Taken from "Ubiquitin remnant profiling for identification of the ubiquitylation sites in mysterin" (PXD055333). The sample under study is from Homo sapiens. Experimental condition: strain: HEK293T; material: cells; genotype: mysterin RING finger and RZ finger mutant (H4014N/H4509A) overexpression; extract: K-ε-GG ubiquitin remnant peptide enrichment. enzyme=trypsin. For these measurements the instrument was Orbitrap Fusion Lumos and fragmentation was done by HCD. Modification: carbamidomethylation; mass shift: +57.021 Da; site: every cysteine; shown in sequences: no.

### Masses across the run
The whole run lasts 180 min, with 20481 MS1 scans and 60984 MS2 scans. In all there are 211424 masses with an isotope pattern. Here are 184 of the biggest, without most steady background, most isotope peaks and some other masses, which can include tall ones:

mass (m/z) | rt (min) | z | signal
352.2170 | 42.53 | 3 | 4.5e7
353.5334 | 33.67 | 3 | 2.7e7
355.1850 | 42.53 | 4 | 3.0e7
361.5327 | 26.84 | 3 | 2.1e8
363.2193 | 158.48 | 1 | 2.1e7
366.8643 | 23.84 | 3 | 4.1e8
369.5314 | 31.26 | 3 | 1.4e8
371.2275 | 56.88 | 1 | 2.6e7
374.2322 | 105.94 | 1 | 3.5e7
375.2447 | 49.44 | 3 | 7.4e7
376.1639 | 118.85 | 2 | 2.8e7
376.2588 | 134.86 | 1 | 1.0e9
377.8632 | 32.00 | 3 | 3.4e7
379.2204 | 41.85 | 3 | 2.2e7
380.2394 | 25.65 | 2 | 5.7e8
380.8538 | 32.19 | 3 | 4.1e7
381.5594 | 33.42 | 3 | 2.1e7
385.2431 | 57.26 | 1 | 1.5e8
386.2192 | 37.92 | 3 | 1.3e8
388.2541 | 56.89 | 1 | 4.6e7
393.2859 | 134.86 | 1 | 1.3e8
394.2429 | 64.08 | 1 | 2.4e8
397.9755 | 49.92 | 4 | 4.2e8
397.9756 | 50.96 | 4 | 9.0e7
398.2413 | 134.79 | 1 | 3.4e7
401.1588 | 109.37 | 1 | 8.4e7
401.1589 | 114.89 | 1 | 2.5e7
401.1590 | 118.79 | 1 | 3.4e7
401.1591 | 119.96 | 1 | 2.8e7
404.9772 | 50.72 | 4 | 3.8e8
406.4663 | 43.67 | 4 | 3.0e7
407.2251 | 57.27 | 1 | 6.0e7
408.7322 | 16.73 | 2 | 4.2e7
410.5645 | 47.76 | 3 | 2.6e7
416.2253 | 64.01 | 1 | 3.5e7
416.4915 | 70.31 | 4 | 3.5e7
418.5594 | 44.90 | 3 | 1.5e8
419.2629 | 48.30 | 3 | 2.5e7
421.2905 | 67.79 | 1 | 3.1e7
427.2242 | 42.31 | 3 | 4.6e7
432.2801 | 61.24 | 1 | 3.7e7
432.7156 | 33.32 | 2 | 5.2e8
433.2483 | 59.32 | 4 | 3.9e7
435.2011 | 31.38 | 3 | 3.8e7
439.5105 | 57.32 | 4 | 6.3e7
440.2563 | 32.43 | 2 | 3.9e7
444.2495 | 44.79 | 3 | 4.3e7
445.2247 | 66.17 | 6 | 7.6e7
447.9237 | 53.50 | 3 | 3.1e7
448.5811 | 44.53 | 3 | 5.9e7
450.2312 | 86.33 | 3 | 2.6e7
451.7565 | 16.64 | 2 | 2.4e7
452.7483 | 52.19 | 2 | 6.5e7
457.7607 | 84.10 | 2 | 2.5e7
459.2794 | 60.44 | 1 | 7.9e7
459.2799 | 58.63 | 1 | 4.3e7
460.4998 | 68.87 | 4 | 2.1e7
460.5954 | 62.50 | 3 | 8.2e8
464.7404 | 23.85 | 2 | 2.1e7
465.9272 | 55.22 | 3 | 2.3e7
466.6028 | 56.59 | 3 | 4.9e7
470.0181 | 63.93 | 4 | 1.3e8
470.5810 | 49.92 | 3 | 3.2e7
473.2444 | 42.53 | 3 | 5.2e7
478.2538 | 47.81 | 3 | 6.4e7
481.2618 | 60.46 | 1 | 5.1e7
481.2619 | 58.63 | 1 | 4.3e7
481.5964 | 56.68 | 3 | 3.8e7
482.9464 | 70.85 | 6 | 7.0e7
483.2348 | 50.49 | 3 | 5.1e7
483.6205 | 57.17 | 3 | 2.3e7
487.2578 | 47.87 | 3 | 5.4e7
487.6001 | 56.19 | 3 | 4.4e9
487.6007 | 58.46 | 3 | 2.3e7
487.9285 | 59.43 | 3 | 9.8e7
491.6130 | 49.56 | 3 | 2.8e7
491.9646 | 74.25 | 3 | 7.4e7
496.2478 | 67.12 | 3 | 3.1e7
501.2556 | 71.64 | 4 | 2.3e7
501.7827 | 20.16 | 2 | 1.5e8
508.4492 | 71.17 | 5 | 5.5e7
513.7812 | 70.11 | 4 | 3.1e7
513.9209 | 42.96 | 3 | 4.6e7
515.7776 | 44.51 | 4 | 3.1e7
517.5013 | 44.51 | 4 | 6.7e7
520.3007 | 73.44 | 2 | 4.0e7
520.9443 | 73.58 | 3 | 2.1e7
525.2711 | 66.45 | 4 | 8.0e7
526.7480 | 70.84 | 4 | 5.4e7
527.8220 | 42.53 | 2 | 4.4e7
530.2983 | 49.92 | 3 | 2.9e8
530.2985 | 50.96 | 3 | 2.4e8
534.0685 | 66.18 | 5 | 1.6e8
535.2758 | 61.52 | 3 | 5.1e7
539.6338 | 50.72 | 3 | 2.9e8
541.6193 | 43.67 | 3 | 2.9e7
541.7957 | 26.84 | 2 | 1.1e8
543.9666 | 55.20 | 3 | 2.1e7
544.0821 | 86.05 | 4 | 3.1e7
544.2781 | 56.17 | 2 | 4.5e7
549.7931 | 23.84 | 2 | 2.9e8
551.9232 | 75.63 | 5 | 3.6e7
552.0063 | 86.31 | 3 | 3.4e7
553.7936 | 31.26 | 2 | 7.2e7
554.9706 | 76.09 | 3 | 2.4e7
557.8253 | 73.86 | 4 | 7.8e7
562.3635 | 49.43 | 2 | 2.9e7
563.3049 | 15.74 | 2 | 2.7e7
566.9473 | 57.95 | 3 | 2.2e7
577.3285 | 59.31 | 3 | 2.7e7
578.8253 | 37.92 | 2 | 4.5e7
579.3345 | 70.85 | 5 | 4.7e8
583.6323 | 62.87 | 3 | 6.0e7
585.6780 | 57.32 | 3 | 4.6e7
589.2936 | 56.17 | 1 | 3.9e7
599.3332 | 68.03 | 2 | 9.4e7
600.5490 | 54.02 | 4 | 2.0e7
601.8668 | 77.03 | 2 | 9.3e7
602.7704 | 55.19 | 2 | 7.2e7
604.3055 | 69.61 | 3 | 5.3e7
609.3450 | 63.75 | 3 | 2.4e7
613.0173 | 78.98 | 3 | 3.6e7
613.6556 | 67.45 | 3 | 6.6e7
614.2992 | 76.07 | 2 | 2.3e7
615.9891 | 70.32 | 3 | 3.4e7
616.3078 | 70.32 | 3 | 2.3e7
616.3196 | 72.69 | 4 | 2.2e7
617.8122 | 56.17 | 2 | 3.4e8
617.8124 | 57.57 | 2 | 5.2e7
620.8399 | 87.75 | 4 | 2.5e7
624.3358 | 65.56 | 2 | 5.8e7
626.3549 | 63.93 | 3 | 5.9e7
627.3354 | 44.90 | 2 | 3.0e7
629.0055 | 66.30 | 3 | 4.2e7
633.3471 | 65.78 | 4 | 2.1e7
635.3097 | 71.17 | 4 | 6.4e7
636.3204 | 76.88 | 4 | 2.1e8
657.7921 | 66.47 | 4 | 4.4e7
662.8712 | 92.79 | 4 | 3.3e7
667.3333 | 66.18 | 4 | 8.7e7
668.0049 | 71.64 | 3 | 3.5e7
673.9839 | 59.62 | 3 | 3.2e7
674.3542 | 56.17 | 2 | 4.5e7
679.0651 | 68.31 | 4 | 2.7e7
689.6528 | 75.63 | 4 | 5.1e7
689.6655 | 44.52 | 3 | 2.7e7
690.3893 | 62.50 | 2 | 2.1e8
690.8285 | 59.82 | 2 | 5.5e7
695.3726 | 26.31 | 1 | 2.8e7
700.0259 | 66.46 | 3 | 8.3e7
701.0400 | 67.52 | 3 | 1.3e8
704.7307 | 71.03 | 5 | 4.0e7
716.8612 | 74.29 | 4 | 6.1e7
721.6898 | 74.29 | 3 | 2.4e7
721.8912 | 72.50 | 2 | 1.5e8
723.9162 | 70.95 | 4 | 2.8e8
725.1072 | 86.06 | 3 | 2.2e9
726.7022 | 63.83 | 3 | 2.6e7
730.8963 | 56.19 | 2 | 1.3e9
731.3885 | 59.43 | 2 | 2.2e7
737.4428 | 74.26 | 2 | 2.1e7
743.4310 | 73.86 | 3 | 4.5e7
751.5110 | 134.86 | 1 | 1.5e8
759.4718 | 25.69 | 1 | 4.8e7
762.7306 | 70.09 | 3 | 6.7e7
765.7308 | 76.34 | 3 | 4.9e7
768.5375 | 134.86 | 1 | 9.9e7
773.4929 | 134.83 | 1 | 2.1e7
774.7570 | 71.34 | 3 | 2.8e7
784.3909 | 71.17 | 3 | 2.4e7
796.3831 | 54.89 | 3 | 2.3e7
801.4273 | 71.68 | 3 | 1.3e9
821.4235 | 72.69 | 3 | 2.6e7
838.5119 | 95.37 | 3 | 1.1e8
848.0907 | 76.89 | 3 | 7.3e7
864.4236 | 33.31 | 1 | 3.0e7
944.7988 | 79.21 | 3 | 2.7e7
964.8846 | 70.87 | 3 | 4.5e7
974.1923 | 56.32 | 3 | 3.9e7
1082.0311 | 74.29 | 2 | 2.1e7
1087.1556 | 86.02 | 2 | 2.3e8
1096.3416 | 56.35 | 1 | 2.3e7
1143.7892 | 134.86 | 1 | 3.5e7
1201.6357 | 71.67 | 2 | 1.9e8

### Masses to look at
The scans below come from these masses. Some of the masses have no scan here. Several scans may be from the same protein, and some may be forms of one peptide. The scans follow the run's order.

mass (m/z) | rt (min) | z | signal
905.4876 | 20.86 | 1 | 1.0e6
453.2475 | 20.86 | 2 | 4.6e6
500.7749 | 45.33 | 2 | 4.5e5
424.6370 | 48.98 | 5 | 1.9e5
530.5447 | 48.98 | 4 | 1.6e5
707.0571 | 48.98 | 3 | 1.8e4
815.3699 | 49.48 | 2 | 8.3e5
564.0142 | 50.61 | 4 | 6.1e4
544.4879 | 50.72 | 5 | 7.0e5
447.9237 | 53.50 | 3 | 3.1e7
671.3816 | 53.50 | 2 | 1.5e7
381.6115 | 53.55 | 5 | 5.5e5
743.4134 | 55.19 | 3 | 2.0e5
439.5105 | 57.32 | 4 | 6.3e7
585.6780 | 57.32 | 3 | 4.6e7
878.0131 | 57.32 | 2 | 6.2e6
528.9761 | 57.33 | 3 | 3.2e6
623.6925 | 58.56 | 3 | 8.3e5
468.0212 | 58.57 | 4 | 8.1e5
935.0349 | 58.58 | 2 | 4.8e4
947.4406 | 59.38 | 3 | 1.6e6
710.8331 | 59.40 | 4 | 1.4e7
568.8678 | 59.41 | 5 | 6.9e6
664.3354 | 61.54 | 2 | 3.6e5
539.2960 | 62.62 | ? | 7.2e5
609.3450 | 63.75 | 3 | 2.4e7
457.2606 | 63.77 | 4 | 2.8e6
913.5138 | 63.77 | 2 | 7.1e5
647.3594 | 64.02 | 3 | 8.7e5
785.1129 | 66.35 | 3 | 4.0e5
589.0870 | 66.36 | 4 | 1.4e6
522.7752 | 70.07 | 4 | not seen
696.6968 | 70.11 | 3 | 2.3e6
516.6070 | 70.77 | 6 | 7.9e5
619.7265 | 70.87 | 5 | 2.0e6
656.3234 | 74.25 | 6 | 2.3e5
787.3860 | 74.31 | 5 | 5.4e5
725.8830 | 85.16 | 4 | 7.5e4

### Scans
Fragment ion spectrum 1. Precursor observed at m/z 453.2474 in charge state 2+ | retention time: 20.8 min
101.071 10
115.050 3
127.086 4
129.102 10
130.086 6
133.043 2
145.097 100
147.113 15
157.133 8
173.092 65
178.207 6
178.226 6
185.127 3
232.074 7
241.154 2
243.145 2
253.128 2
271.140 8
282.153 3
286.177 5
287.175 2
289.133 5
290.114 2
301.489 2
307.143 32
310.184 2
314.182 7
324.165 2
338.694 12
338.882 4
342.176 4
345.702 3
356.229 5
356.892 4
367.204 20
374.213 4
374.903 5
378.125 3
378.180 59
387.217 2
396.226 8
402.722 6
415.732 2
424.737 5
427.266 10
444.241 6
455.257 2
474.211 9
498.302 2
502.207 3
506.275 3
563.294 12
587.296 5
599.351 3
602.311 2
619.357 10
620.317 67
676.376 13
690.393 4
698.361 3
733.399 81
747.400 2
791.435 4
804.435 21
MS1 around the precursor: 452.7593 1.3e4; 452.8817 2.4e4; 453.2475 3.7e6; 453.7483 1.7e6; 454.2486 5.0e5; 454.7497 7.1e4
Suggested sequence: TALK[GG]ACK, very strong
From: E3 ubiquitin-protein ligase RNF213 (RNF213, Q63HN8) (or a close relative)
Ion assignments: 129.10 = y(1)-H2O; 130.09 = y(1)-NH3; 133.04 = imm C(cam); 145.10 = a(2); 147.11 = y(1); 157.13 = internal AL-CO; 173.09 = b(2); 185.13 = internal AL; 232.07 = internal AC; 286.18 = b(3); 289.13 = y(2)-H2O; 290.11 = y(2)-NH3; 307.14 = y(2); 314.18 = internal K[GG]A; 356.23 = internal LK[GG]; 367.20 = y(5)(2+); 378.18 = y(3); 402.72 = y(6)(2+); 427.27 = internal ALK[GG]; 444.24 = parent-H2O(2+); 474.21 = internal K[GG]AC; 498.30 = internal ALK[GG]A; 587.30 = internal LK[GG]AC; 599.35 = b(5); 602.31 = y(4)-H2O; 620.32 = y(4); 733.40 = y(5); 804.44 = y(6)

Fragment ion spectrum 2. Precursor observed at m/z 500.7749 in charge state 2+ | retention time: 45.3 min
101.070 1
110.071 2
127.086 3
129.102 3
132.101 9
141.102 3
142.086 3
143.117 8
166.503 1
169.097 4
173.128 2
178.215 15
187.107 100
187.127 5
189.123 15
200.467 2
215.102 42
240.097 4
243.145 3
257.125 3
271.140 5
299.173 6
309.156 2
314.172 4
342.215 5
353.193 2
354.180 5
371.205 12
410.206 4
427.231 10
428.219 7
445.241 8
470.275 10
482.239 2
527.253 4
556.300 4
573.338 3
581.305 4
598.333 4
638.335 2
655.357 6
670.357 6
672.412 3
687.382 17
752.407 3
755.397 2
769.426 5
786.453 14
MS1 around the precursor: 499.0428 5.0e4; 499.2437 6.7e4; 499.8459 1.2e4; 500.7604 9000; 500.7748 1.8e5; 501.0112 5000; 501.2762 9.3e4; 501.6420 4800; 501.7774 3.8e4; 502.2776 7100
Suggested sequence: DVVK[GG]QQGL, very strong
From: E3 ubiquitin-protein ligase RNF213 (RNF213, Q63HN8)
Ion assignments: 101.07 = imm Q; 132.10 = y(1); 187.11 = a(2); 189.12 = y(2); 215.10 = b(2); 257.13 = internal QQ; 299.17 = y(3)-H2O; 314.17 = b(3); 342.22 = internal VK[GG]; 371.21 = internal K[GG]Q; 427.23 = y(4)-H2O; 428.22 = y(4)-NH3; 445.24 = y(4); 470.28 = internal VK[GG]Q; 556.30 = b(4); 598.33 = internal VK[GG]QQ; 670.36 = y(5)-NH3; 687.38 = y(5); 769.43 = y(6)-NH3; 786.45 = y(6)

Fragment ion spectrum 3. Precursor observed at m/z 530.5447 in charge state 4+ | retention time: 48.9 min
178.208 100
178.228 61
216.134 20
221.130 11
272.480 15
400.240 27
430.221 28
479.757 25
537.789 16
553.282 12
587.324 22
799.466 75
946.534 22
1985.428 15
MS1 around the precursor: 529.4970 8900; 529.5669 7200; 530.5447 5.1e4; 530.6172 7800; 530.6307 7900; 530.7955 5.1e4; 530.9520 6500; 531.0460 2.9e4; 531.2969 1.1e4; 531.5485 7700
Suggested sequence: SKPGRPHQWVFPK[GG]DVVK, strong
From: E3 ubiquitin-protein ligase RNF213 (RNF213, Q63HN8)
Ion assignments: 216.13 = b(2); 400.24 = y(6)(2+); 537.79 = b(9)(2+); 587.32 = b(10)(2+); 799.47 = y(6); 946.53 = y(7)

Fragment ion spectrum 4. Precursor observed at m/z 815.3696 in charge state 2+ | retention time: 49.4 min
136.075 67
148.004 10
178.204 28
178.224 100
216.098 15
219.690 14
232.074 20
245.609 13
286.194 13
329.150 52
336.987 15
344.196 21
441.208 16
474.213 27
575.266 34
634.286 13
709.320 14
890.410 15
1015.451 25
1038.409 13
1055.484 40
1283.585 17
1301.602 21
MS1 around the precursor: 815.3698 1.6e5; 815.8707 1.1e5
Suggested sequence: ACK[GG]TPQSQQSAYF, moderate
From: E3 ubiquitin-protein ligase RNF213 (RNF213, Q63HN8), if the peptide is right
Ion assignments: 136.08 = imm Y; 216.10 = internal QS; 232.07 = b(2); 329.15 = y(2); 344.20 = internal K[GG]T; 441.21 = internal PQSQ; 474.21 = b(3); 575.27 = b(4); 1015.45 = b(8); 1055.48 = y(9); 1283.59 = b(11)-H2O; 1301.60 = b(11)

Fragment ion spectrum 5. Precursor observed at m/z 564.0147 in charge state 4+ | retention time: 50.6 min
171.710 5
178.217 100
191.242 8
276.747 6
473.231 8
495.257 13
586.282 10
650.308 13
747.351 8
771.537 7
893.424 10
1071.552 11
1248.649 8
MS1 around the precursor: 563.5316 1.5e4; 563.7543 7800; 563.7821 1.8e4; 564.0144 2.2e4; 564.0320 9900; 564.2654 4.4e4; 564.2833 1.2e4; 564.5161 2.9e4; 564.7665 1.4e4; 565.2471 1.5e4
Suggested sequence: SHNASLHPTPEQCEAVSK[GG]F, strong
From: E3 ubiquitin-protein ligase RNF213 (RNF213, Q63HN8)
Ion assignments: 473.23 = b(9)(2+); 495.26 = y(3); 586.28 = b(11)(2+); 650.31 = b(12)(2+); 747.35 = b(7)

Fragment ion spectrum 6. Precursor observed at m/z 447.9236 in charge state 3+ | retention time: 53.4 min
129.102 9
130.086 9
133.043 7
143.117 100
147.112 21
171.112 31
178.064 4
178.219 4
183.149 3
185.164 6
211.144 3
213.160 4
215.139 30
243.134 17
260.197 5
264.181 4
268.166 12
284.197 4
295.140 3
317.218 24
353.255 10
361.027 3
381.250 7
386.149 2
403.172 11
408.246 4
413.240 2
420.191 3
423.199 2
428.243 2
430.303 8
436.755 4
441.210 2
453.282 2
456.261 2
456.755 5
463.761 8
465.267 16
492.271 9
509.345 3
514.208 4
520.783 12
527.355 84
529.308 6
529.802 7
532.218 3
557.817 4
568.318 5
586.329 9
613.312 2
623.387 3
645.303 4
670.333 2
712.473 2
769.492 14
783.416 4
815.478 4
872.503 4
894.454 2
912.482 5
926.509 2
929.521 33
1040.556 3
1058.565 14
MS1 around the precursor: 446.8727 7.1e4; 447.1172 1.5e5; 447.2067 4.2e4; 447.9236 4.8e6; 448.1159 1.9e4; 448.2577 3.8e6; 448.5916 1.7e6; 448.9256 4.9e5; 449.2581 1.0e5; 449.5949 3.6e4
Suggested sequence: AVLECK[GG]PLGIK, very strong
From: E3 ubiquitin-protein ligase RNF213 (RNF213, Q63HN8)
Ion assignments: 129.10 = y(1)-H2O; 130.09 = y(1)-NH3; 133.04 = imm C(cam); 143.12 = a(2); 147.11 = y(1); 171.11 = b(2); 183.15 = internal PL-CO; 185.16 = internal VL-CO; 211.14 = internal PL; 213.16 = internal VL; 215.14 = internal LE-CO; 243.13 = internal LE; 260.20 = y(2); 264.18 = y(5)(2+); 268.17 = internal PLG; 284.20 = b(3); 317.22 = y(3); 381.25 = internal PLGI; 413.24 = b(4); 430.30 = y(4); 453.28 = internal K[GG]PL; 456.76 = y(7)-NH3(2+); 465.27 = y(7)(2+); 514.21 = internal ECK[GG]-H2O; 520.78 = y(8)-H2O(2+); 527.36 = y(5); 532.22 = internal ECK[GG]; 586.33 = y(9)(2+); 613.31 = internal CK[GG]PL; 645.30 = internal LECK[GG]; 769.49 = y(6); 894.45 = b(7)-H2O; 929.52 = y(7); 1040.56 = y(8)-H2O; 1058.57 = y(8)

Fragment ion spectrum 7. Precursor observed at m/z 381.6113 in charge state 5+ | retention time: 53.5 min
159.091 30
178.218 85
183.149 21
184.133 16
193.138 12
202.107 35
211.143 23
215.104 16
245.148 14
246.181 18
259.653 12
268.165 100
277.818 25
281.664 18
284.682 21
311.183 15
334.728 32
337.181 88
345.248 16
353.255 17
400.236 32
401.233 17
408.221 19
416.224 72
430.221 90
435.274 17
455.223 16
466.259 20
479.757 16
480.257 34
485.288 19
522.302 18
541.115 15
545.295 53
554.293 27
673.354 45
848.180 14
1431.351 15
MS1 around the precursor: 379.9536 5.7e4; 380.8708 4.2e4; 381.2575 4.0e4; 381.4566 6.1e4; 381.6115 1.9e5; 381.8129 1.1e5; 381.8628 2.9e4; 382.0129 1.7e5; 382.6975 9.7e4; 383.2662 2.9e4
Relative to scan 3, this peptide measures about 215.13 Da lighter. Shared peaks include scan 3's y(6)(2+). Shifted by that mass, divided by the ion's charge: that scan's b(9)(2+) to 430.22 (b(7)(2+) here), b(10)(2+) to 479.76 (b(8)(2+) here).
Suggested sequence: PGRPHQWVFPK[GG]DVVK, very strong
From: E3 ubiquitin-protein ligase RNF213 (RNF213, Q63HN8)
Ion assignments: 159.09 = imm W; 246.18 = y(2); 311.18 = b(3); 337.18 = b(6)(2+); 345.25 = y(3); 400.24 = y(6)(2+); 430.22 = b(7)(2+); 455.22 = internal PK[GG]D; 479.76 = b(8)(2+); 545.30 = b(5); 554.29 = internal PK[GG]DV; 673.35 = b(6)

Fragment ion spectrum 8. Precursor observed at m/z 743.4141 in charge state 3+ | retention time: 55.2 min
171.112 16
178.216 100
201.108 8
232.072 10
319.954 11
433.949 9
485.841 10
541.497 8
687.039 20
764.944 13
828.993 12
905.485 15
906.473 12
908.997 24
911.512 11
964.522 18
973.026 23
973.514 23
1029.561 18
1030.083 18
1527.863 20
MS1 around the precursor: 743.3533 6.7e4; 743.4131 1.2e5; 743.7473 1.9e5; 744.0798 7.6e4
Suggested sequence: AVLECKPLGIK[GG]TALK[GG]ACK, very weak
From: E3 ubiquitin-protein ligase RNF213 (RNF213, Q63HN8), if the peptide is right
Ion assignments: 171.11 = b(2); 905.49 = y(7); 973.03 = y(15)(2+); 1029.56 = y(16)(2+); 1527.86 = y(12)

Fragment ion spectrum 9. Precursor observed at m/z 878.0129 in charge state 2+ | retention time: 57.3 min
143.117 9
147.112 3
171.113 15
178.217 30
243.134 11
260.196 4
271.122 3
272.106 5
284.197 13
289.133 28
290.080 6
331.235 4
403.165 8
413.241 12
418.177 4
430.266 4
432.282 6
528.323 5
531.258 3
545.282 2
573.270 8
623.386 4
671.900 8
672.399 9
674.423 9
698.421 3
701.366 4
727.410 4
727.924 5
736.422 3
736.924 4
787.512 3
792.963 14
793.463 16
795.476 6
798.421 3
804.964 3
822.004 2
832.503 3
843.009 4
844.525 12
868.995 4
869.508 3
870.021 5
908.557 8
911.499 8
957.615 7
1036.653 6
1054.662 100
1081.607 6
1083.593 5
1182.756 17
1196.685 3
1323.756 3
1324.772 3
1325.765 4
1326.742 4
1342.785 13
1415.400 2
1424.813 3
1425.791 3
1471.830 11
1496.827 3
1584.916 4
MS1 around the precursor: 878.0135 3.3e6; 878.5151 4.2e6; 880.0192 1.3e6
Compared with scan 6, this peptide measures about 413.26 Da heavier. The peaks in common include that scan's b(2), b(3), b(4), y(1) and y(2). Shifted by that mass, divided by the ion's charge: scan 6's y(6) to 1182.76 (y(10) here), y(7) to 1342.79 (y(11) here), y(7)(2+) to 671.90 (y(11)(2+) here), y(8) to 1471.83 (y(12) here), y(9)(2+) to 792.96 (y(13)(2+) here).
Suggested sequence: AVLECKPLGIK[GG]TALK, very strong
From: E3 ubiquitin-protein ligase RNF213 (RNF213, Q63HN8)
Ion assignments: 143.12 = a(2); 147.11 = y(1); 171.11 = b(2); 243.13 = internal LE; 260.20 = y(2); 284.20 = b(3); 289.13 = internal CK; 290.08 = internal EC; 331.24 = y(3); 403.17 = internal LEC; 413.24 = b(4); 418.18 = internal ECK; 432.28 = y(4); 531.26 = internal LECK; 573.27 = b(5); 623.39 = internal PLGIK[GG]; 671.90 = y(11)(2+); 672.40 = y(11)(2+)+i; 674.42 = y(5); 701.37 = b(6); 727.41 = y(12)-H2O(2+); 736.42 = y(12)(2+); 736.92 = y(12)(2+)+i; 787.51 = y(6); 792.96 = y(13)(2+); 793.46 = y(13)(2+)+i; 798.42 = b(7); 804.96 = b(14)(2+); 844.53 = y(7); 869.00 = parent-H2O(2+); 869.51 = parent-NH3(2+); 911.50 = b(8); 957.62 = y(8); 1036.65 = y(9)-H2O; 1054.66 = y(9); 1081.61 = b(10); 1182.76 = y(10); 1323.76 = b(11); 1324.77 = y(11)-H2O; 1325.77 = y(11)-NH3; 1342.79 = y(11); 1424.81 = b(12); 1471.83 = y(12); 1584.92 = y(13)

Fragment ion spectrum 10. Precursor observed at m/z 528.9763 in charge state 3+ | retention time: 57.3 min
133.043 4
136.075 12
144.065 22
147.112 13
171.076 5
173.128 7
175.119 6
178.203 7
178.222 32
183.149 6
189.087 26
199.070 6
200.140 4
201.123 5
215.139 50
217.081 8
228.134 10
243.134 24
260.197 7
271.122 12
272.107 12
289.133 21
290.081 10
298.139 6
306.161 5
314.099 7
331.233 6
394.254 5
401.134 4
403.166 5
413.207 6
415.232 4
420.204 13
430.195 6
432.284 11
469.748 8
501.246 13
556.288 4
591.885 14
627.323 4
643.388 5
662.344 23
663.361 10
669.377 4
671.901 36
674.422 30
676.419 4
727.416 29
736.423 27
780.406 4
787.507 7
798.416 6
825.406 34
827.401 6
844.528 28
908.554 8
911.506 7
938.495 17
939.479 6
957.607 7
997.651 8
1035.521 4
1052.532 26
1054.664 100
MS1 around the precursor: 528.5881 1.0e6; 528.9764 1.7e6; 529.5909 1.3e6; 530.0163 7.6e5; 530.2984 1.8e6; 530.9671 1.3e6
Compared with scan 9, the neutral mass is about 170.10 Da lighter. The two peak together, so the shorter may have broken off the longer in the ion source. Recurring here: that scan's y(4), y(5), y(6), y(7), y(8), y(9), y(11)(2+) and y(12)(2+). Shifted by that mass: scan 9's b(4) to 243.13 (b(2) here), b(5) to 403.17 (b(3) here), b(10) to 911.51 (b(8) here).
Suggested sequence: LECKPLGIK[GG]TALK, very strong
From: E3 ubiquitin-protein ligase RNF213 (RNF213, Q63HN8)
Ion assignments: 133.04 = imm C(cam); 147.11 = y(1); 215.14 = a(2); 243.13 = b(2); 260.20 = y(2); 289.13 = internal CK; 290.08 = internal EC; 331.23 = y(3); 394.25 = y(6)(2+); 403.17 = b(3); 415.23 = internal K[GG]TA; 432.28 = y(4); 591.89 = y(10)(2+); 663.36 = b(11)(2+); 671.90 = y(11)(2+); 674.42 = y(5); 727.42 = y(12)-H2O(2+); 736.42 = y(12)(2+); 780.41 = b(7)-H2O; 787.51 = y(6); 798.42 = b(7); 844.53 = y(7); 911.51 = b(8); 957.61 = y(8); 1054.66 = y(9)

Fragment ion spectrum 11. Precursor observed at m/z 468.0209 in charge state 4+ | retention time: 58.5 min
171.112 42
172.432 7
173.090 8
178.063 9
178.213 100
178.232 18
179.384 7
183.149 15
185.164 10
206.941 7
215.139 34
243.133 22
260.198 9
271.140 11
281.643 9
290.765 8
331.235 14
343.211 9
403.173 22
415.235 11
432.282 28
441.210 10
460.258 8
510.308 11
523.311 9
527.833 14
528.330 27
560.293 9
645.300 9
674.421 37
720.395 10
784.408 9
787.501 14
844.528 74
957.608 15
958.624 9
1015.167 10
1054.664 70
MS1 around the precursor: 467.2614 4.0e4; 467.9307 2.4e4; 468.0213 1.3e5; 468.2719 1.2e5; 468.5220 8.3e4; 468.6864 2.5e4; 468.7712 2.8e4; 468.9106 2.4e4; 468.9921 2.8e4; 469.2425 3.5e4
Relative to scan 9, this peptide measures about 114.04 Da heavier. The peaks in common include scan 9's y(2), y(3), y(4), y(5), y(6), y(7), y(8) and y(9).
Suggested sequence: AVLECK[GG]PLGIK[GG]TALK, strong
From: E3 ubiquitin-protein ligase RNF213 (RNF213, Q63HN8)
Ion assignments: 171.11 = b(2); 173.09 = internal TA; 215.14 = internal LE-CO; 243.13 = internal LE; 260.20 = y(2); 331.24 = y(3); 432.28 = y(4); 510.31 = internal K[GG]PLG; 527.83 = y(9)(2+); 645.30 = internal LECK[GG]; 674.42 = y(5); 787.50 = y(6); 844.53 = y(7); 957.61 = y(8); 1054.66 = y(9)

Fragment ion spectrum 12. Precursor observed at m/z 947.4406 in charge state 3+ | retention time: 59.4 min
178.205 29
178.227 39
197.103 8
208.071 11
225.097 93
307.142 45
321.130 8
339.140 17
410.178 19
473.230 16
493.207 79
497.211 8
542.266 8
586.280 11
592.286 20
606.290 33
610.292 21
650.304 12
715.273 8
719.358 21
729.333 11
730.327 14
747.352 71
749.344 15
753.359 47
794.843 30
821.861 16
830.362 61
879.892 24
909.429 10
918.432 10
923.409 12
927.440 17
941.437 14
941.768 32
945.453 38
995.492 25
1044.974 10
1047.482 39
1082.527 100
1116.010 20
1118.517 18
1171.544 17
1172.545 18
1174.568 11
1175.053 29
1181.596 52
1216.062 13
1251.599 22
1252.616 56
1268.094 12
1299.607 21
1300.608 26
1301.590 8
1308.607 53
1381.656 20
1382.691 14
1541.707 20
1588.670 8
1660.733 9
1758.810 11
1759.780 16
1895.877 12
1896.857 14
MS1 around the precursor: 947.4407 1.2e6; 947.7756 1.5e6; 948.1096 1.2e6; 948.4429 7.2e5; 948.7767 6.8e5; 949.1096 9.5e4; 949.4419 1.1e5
Relative to scan 5, the neutral mass is about 587.27 Da heavier. Shared peaks include that scan's b(7), b(9)(2+), b(11)(2+) and b(12)(2+). Shifted by that mass: scan 5's y(3) to 1082.53 (y(8) here).
Suggested sequence: SHNASLHPTPEQCEAVSK[GG]FIGECK, very strong
From: E3 ubiquitin-protein ligase RNF213 (RNF213, Q63HN8)
Ion assignments: 197.10 = a(2); 225.10 = b(2); 307.14 = y(2); 321.13 = b(3)-H2O; 339.14 = b(3); 410.18 = b(4); 473.23 = b(9)(2+); 493.21 = y(4); 497.21 = b(5); 586.28 = b(11)(2+); 592.29 = b(6)-H2O; 606.29 = y(5); 610.29 = b(6); 650.30 = b(12)(2+); 715.27 = internal PEQCEA; 719.36 = a(7); 729.33 = b(7)-H2O; 730.33 = b(13)(2+); 747.35 = b(7); 753.36 = y(6); 794.84 = b(14)(2+); 830.36 = b(15)(2+); 879.89 = b(16)(2+); 918.43 = y(23)(3+); 923.41 = b(17)(2+); 927.44 = b(9)-H2O; 941.44 = parent-H2O(3+); 941.77 = parent-NH3(3+); 945.45 = b(9); 995.49 = y(7); 1047.48 = y(17)(2+); 1082.53 = y(8); 1116.01 = y(18)(2+); 1171.54 = b(11); 1172.55 = y(19)(2+); 1174.57 = b(20)(2+); 1181.60 = y(9); 1216.06 = y(20)(2+); 1251.60 = y(21)(2+); 1299.61 = b(12); 1300.61 = b(12)+i; 1308.61 = y(22)(2+); 1541.71 = y(12); 1588.67 = b(14); 1895.88 = y(15)

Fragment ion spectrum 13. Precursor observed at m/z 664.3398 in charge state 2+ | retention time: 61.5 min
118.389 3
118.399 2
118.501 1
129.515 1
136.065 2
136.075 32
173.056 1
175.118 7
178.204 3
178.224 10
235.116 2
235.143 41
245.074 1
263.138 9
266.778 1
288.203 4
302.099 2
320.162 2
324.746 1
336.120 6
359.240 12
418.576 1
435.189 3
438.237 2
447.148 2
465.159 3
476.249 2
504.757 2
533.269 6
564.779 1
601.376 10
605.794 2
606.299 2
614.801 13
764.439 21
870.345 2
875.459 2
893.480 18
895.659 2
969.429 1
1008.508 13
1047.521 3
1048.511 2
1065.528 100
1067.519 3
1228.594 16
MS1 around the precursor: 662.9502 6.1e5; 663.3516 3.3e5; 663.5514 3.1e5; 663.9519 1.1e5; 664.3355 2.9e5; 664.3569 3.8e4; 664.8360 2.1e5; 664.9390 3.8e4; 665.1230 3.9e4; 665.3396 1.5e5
Suggested sequence: VYGDEYK[GG]ALR, strong
From: E3 ubiquitin-protein ligase RNF213 (RNF213, Q63HN8)
Ion assignments: 136.08 = imm Y; 173.06 = internal GD; 175.12 = y(1); 235.14 = a(2); 245.07 = internal DE; 263.14 = b(2); 288.20 = y(2); 302.10 = internal GDE; 320.16 = b(3); 336.12 = internal YGD; 359.24 = y(3); 435.19 = b(4); 438.24 = y(6)-H2O(2+); 465.16 = internal YGDE; 504.76 = y(7)(2+); 533.27 = y(8)(2+); 601.38 = y(4); 605.79 = y(9)-H2O(2+); 606.30 = y(9)-H2O(2+)+i; 614.80 = y(9)(2+); 764.44 = y(5); 893.48 = y(6); 969.43 = b(7); 1008.51 = y(7); 1047.52 = y(8)-H2O; 1048.51 = y(8)-NH3; 1065.53 = y(8); 1228.59 = y(9)

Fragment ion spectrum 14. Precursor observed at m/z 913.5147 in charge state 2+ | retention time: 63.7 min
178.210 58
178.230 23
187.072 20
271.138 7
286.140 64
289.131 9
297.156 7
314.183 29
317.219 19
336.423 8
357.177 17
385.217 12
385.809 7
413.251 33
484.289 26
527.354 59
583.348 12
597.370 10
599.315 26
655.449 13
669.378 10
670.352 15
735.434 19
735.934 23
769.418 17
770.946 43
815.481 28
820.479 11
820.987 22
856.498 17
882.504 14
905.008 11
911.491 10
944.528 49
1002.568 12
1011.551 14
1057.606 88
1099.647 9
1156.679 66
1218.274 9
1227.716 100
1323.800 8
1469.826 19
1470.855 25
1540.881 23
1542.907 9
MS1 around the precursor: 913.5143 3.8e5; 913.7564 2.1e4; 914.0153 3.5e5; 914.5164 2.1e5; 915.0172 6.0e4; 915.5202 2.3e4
Suggested sequence: DAVAK[GG]AVLECKPLGIK, very strong
From: E3 ubiquitin-protein ligase RNF213 (RNF213, Q63HN8)
Ion assignments: 187.07 = b(2); 286.14 = b(3); 289.13 = internal CK; 314.18 = internal AK[GG]; 317.22 = y(3); 357.18 = b(4); 385.22 = internal AK[GG]A; 413.25 = internal VAK[GG]; 484.29 = internal AVAK[GG]; 527.35 = y(5); 599.32 = b(5); 655.45 = y(6); 670.35 = b(6); 735.43 = y(12)(2+); 735.93 = y(12)(2+)+i; 769.42 = b(7); 770.95 = y(13)(2+); 815.48 = y(7); 820.48 = y(14)(2+); 820.99 = y(14)(2+)+i; 882.50 = b(8); 905.01 = parent-NH3(2+); 944.53 = y(8); 1011.55 = b(9); 1057.61 = y(9); 1156.68 = y(10); 1227.72 = y(11); 1540.88 = y(13)

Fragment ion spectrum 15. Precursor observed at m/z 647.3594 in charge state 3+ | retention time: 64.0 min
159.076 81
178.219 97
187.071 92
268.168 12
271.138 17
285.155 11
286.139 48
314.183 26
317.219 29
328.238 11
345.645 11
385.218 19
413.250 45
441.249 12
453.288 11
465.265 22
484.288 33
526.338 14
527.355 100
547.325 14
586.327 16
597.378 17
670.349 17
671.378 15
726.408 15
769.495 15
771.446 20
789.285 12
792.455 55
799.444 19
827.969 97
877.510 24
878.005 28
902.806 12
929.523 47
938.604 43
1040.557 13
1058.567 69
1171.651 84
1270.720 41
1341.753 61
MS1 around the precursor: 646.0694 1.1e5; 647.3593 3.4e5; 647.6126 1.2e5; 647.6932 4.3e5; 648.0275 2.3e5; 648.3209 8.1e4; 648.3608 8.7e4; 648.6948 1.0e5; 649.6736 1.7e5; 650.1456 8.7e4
Relative to scan 14, the neutral mass is about 114.04 Da heavier. The peaks in common include that scan's b(2), b(3), b(6), y(3) and y(5). Moved by the same mass: scan 14's y(6) to 769.50, y(7) to 929.52, y(8) to 1058.57, y(9) to 1171.65, y(10) to 1270.72.
Suggested sequence: DAVAK[GG]AVLECK[GG]PLGIK, strong
From: E3 ubiquitin-protein ligase RNF213 (RNF213, Q63HN8)
Ion assignments: 159.08 = a(2); 187.07 = b(2); 286.14 = b(3); 314.18 = internal AK[GG]; 317.22 = y(3); 385.22 = b(7)(2+); 413.25 = internal VAK[GG]; 465.27 = y(7)(2+); 484.29 = internal AVAK[GG]; 526.34 = internal K[GG]AVL; 527.36 = y(5); 586.33 = y(9)(2+); 670.35 = b(6); 671.38 = y(11)(2+); 769.50 = y(6); 792.46 = y(12)(2+); 827.97 = y(13)(2+); 877.51 = y(14)(2+); 878.01 = y(14)(2+)+i; 929.52 = y(7); 1040.56 = y(8)-H2O; 1058.57 = y(8); 1171.65 = y(9); 1270.72 = y(10); 1341.75 = y(11)

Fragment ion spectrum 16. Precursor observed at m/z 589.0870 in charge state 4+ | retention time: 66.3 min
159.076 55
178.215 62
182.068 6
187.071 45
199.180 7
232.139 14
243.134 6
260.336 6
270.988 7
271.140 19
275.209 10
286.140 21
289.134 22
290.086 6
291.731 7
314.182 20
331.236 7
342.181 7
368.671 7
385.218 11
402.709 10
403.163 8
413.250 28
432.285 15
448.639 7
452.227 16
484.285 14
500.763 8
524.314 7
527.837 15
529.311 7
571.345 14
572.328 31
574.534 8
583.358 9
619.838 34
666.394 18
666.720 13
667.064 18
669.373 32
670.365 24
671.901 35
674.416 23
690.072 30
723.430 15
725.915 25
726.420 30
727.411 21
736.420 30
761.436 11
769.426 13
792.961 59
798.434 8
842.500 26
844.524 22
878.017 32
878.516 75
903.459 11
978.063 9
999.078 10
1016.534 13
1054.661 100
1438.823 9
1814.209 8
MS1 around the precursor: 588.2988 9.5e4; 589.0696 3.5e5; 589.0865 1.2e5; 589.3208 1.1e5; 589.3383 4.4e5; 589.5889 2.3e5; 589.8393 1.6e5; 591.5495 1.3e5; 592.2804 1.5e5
Compared with scan 15, this peptide measures about 413.26 Da heavier. Recurring here: that scan's b(2), b(3), b(6) and b(7)(2+). Shifted by that mass, divided by the ion's charge: scan 15's y(7)(2+) to 671.90 (y(11)(2+) here), y(9)(2+) to 792.96 (y(13)(2+) here), y(11)(2+) to 878.02 (y(15)(2+) here), y(12)(2+) to 999.08 (y(16)(2+) here).
Suggested sequence: DAVAK[GG]AVLECKPLGIK[GG]TALK, strong
From: E3 ubiquitin-protein ligase RNF213 (RNF213, Q63HN8)
Ion assignments: 159.08 = a(2); 187.07 = b(2); 243.13 = internal LE; 286.14 = b(3); 289.13 = internal CK; 314.18 = internal AK[GG]; 331.24 = y(3); 385.22 = b(7)(2+); 413.25 = internal VAK[GG]; 432.29 = y(4); 527.84 = y(9)(2+); 666.39 = y(16)(3+); 670.37 = b(6); 671.90 = y(11)(2+); 674.42 = y(5); 690.07 = y(17)(3+); 727.41 = y(12)-H2O(2+); 736.42 = y(12)(2+); 769.43 = b(7); 792.96 = y(13)(2+); 842.50 = y(14)(2+); 844.52 = y(7); 878.02 = y(15)(2+); 999.08 = y(16)(2+); 1054.66 = y(9)

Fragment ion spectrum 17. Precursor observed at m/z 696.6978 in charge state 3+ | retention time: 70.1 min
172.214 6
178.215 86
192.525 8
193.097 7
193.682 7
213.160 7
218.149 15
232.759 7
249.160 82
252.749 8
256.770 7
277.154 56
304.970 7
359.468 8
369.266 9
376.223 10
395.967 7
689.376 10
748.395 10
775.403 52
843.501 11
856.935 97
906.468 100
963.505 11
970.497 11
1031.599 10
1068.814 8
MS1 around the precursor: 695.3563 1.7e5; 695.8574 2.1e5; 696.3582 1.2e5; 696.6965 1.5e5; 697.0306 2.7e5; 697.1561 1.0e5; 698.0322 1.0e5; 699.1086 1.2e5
Suggested sequence: YLVYGDEYK[GG]ALRDAVAK, strong
From: E3 ubiquitin-protein ligase RNF213 (RNF213, Q63HN8)
Ion assignments: 213.16 = internal LV; 218.15 = y(2); 249.16 = a(2); 277.15 = b(2); 376.22 = b(3); 689.38 = y(11)(2+); 775.40 = y(13)(2+); 843.50 = y(8); 856.94 = y(14)(2+); 906.47 = y(15)(2+)

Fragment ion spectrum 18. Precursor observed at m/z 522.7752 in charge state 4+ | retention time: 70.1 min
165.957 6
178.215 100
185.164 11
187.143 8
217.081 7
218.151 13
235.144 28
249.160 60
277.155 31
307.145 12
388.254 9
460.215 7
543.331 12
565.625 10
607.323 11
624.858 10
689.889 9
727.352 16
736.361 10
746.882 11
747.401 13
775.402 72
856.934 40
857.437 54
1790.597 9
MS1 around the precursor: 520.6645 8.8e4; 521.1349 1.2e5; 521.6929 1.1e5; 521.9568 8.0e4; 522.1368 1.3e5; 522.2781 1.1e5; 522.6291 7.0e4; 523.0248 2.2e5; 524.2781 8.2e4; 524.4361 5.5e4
Same neutral mass as scan 17, at another charge and at about the same time. Recurring here: scan 17's b(2), y(2), y(13)(2+) and y(14)(2+).
Suggested sequence: YLVYGDEYK[GG]ALRDAVAK, very strong
From: E3 ubiquitin-protein ligase RNF213 (RNF213, Q63HN8)
Ion assignments: 218.15 = y(2); 249.16 = a(2); 277.16 = b(2); 388.25 = y(4); 543.33 = y(9)(2+); 624.86 = y(10)(2+); 746.88 = y(12)(2+); 775.40 = y(13)(2+); 856.93 = y(14)(2+); 857.44 = y(14)(2+)+i

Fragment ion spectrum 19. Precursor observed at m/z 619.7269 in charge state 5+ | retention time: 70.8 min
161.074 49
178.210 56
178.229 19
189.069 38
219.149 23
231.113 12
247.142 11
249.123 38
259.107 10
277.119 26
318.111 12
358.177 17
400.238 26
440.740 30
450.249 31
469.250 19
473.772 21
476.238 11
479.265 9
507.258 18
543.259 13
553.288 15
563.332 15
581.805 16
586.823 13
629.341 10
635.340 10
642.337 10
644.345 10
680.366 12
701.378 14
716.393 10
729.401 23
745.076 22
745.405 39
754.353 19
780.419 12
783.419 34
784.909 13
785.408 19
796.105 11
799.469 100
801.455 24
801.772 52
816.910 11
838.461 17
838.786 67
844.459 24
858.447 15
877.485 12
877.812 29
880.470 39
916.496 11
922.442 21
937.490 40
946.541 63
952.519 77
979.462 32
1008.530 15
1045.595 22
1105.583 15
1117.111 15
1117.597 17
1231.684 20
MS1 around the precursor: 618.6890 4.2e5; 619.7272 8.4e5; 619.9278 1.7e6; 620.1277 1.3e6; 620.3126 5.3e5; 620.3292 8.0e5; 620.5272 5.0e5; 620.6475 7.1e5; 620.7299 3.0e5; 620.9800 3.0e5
Relative to scan 3, the neutral mass is about 975.45 Da heavier. Recurring here: scan 3's y(6), y(6)(2+) and y(7).
Suggested sequence: GMEFVQGLSK[GG]PGRPHQWVFPKDVVK[GG], weak; alternatively GMEFVQGLSK[GG]PGRPHQWVFPK[GG]DVVK, very weak
Positional isomers that this scan does not fully resolve.
From: E3 ubiquitin-protein ligase RNF213 (RNF213, Q63HN8)
Ion assignments (top candidate): 161.07 = a(2); 189.07 = b(2); 318.11 = b(3); 400.24 = y(6)(2+); 473.77 = y(7)(2+); 635.34 = y(15)(3+); 680.37 = y(10)(2+); 745.08 = y(17)(3+); 745.41 = y(17)(3+)+i; 799.47 = y(6); 801.77 = y(19)(3+); 844.46 = y(20)(3+); 877.49 = y(21)(3+); 877.81 = y(21)(3+)+i; 946.54 = y(7); 952.52 = y(15)(2+); 1045.60 = y(8); 1117.11 = y(17)(2+); 1231.68 = y(9)

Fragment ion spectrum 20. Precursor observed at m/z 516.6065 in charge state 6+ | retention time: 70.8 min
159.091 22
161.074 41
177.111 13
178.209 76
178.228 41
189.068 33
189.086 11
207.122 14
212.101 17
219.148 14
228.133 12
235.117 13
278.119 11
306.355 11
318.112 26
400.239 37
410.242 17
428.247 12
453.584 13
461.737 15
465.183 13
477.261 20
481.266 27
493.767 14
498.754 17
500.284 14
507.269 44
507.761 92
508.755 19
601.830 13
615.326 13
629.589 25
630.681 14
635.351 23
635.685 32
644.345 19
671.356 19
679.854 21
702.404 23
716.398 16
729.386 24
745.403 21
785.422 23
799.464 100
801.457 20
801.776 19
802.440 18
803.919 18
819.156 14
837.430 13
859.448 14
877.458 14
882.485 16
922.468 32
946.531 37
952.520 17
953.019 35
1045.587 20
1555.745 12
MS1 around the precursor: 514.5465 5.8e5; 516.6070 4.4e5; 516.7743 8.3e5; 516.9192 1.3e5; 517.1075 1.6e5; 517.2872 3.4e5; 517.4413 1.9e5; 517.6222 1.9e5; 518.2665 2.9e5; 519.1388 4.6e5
Suggested sequence: GMEFVQGLSK[GG]PGRPHQWVFPK[GG]DVVK, very weak
From: E3 ubiquitin-protein ligase RNF213 (RNF213, Q63HN8), if the peptide is right
Ion assignments: 159.09 = imm W; 161.07 = a(2); 189.07 = b(2); 318.11 = b(3); 400.24 = y(6)(2+); 465.18 = b(4); 500.28 = internal GLSK[GG]; 635.35 = y(15)(3+); 635.69 = y(15)(3+)+i; 671.36 = y(10)-H2O(2+); 702.40 = y(5); 799.46 = y(6); 801.78 = y(19)(3+); 859.45 = b(15)-H2O(2+); 946.53 = y(7); 952.52 = y(15)(2+); 953.02 = y(15)(2+)+i; 1045.59 = y(8)

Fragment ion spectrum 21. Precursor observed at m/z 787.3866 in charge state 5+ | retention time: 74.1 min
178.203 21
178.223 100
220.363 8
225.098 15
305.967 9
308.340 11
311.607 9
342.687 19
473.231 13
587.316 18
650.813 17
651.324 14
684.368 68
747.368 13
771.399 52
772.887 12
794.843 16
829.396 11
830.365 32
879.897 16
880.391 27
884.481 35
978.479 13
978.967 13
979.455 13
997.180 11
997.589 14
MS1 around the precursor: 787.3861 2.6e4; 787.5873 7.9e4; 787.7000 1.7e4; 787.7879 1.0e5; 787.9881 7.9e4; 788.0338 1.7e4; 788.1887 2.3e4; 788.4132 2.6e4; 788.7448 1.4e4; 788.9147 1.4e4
Suggested sequence: SHNASLHPTPEQCEAVSK[GG]FIGECK[GG]ILSPPDISR, very weak
From: E3 ubiquitin-protein ligase RNF213 (RNF213, Q63HN8), if the peptide is right
Ion assignments: 225.10 = b(2); 342.69 = y(6)(2+); 473.23 = b(9)(2+); 587.32 = y(5); 684.37 = y(6); 771.40 = y(7); 794.84 = b(14)(2+); 830.37 = b(15)(2+); 879.90 = b(16)(2+); 880.39 = b(16)(2+)+i; 884.48 = y(8); 979.46 = b(24)(3+)

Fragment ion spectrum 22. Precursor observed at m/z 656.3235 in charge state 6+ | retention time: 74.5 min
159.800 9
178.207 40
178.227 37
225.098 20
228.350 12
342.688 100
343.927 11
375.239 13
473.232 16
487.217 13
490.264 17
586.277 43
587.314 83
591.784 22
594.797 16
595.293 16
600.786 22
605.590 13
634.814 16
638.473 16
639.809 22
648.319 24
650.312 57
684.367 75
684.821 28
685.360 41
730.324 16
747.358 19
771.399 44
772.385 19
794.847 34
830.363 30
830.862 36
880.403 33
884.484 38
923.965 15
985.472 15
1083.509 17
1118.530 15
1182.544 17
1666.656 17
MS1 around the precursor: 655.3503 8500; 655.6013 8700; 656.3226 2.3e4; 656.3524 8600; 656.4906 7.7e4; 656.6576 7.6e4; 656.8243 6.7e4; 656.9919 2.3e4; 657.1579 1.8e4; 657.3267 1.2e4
Suggested sequence: SHNASLHPTPEQCEAVSK[GG]FIGECK[GG]ILSPPDISR, very weak
From: E3 ubiquitin-protein ligase RNF213 (RNF213, Q63HN8), if the peptide is right
Ion assignments: 225.10 = b(2); 342.69 = y(6)(2+); 375.24 = y(3); 473.23 = b(9)(2+); 487.22 = b(13)(3+); 490.26 = y(4); 586.28 = b(11)(2+); 587.31 = y(5); 650.31 = b(12)(2+); 684.37 = y(6); 730.32 = b(13)(2+); 747.36 = b(7); 771.40 = y(7); 794.85 = b(14)(2+); 830.36 = b(15)(2+); 830.86 = b(15)(2+)+i; 884.48 = y(8)

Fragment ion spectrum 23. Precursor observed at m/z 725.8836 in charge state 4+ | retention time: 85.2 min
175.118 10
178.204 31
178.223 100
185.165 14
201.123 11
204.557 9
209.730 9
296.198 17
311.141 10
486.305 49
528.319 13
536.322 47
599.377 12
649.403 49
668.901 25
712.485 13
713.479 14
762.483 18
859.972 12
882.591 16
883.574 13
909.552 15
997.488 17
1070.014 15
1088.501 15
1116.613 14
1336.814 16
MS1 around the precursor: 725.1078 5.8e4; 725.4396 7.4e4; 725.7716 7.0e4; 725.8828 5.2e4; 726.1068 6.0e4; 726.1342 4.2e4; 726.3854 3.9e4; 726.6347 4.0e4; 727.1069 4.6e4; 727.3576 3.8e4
Suggested sequence: TALK[GG]ACK[GG]TPQSQQSAYFLLTLFR, very weak
From: E3 ubiquitin-protein ligase RNF213 (RNF213, Q63HN8), if the peptide is right
Ion assignments: 175.12 = y(1); 528.32 = b(4); 536.32 = y(4); 649.40 = y(5); 762.48 = y(6); 909.55 = y(7); 1070.01 = b(17)(2+)

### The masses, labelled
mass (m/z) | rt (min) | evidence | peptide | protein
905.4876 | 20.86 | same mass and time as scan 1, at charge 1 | TALK[GG]ACK | RNF213 (or a close relative)
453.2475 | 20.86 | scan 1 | TALK[GG]ACK | RNF213 (or a close relative)
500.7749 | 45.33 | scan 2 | DVVK[GG]QQGL | RNF213
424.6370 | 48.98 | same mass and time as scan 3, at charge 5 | SKPGRPHQWVFPK[GG]DVVK | RNF213
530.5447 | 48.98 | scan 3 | SKPGRPHQWVFPK[GG]DVVK | RNF213
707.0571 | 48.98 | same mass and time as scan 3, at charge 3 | SKPGRPHQWVFPK[GG]DVVK | RNF213
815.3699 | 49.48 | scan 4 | ACK[GG]TPQSQQSAYF (uncertain) | RNF213, if the peptide is right
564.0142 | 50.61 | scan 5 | SHNASLHPTPEQCEAVSK[GG]F | RNF213
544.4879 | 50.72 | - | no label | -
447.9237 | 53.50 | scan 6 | AVLECK[GG]PLGIK | RNF213
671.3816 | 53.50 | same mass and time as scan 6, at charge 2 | AVLECK[GG]PLGIK | RNF213
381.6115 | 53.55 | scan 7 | PGRPHQWVFPK[GG]DVVK | RNF213
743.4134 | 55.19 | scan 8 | AVLECKPLGIK[GG]TALK[GG]ACK (only a guess) | RNF213, if the peptide is right
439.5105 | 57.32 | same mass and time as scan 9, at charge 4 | AVLECKPLGIK[GG]TALK | RNF213
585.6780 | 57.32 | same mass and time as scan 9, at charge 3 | AVLECKPLGIK[GG]TALK | RNF213
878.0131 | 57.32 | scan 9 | AVLECKPLGIK[GG]TALK | RNF213
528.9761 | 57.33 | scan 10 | LECKPLGIK[GG]TALK | RNF213
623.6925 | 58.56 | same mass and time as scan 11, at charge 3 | AVLECK[GG]PLGIK[GG]TALK | RNF213
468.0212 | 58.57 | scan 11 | AVLECK[GG]PLGIK[GG]TALK | RNF213
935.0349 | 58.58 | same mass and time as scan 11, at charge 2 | AVLECK[GG]PLGIK[GG]TALK | RNF213
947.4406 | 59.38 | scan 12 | SHNASLHPTPEQCEAVSK[GG]FIGECK | RNF213
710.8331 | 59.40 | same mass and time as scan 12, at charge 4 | SHNASLHPTPEQCEAVSK[GG]FIGECK | RNF213
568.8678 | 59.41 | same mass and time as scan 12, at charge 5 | SHNASLHPTPEQCEAVSK[GG]FIGECK | RNF213
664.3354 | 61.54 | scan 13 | VYGDEYK[GG]ALR | RNF213
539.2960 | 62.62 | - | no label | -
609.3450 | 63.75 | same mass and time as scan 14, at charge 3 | DAVAK[GG]AVLECKPLGIK | RNF213
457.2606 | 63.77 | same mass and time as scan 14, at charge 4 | DAVAK[GG]AVLECKPLGIK | RNF213
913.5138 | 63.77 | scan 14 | DAVAK[GG]AVLECKPLGIK | RNF213
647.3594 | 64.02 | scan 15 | DAVAK[GG]AVLECK[GG]PLGIK | RNF213
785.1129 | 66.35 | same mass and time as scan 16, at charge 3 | DAVAK[GG]AVLECKPLGIK[GG]TALK | RNF213
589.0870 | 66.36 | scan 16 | DAVAK[GG]AVLECKPLGIK[GG]TALK | RNF213
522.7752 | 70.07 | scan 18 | YLVYGDEYK[GG]ALRDAVAK | RNF213
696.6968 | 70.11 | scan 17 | YLVYGDEYK[GG]ALRDAVAK | RNF213
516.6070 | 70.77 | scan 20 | GMEFVQGLSK[GG]PGRPHQWVFPK[GG]DVVK (only a guess) | RNF213, if the peptide is right
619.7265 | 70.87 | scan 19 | GMEFVQGLSK[GG]PGRPHQWVFPKDVVK[GG] (site uncertain) | RNF213
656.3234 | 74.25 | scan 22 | SHNASLHPTPEQCEAVSK[GG]FIGECK[GG]ILSPPDISR (only a guess) | RNF213, if the peptide is right
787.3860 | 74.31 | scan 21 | SHNASLHPTPEQCEAVSK[GG]FIGECK[GG]ILSPPDISR (only a guess) | RNF213, if the peptide is right
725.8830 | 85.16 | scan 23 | TALK[GG]ACK[GG]TPQSQQSAYFLLTLFR (only a guess) | RNF213, if the peptide is right

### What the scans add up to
- Scans 1, 2, 3, 5, 6, 7, 9, 10, 11, 12, 13, 14, 15, 16, 17, 18 and 19: 14 peptides of E3 ubiquitin-protein ligase RNF213 (RNF213, Q63HN8). These scans cover residues 4288-4316, 4327-4361 and 4385-4408 of its 5207 residues. 1 of the peptides could also come from a close relative. Scans 4, 8, 20, 21, 22 and 23 may belong here too.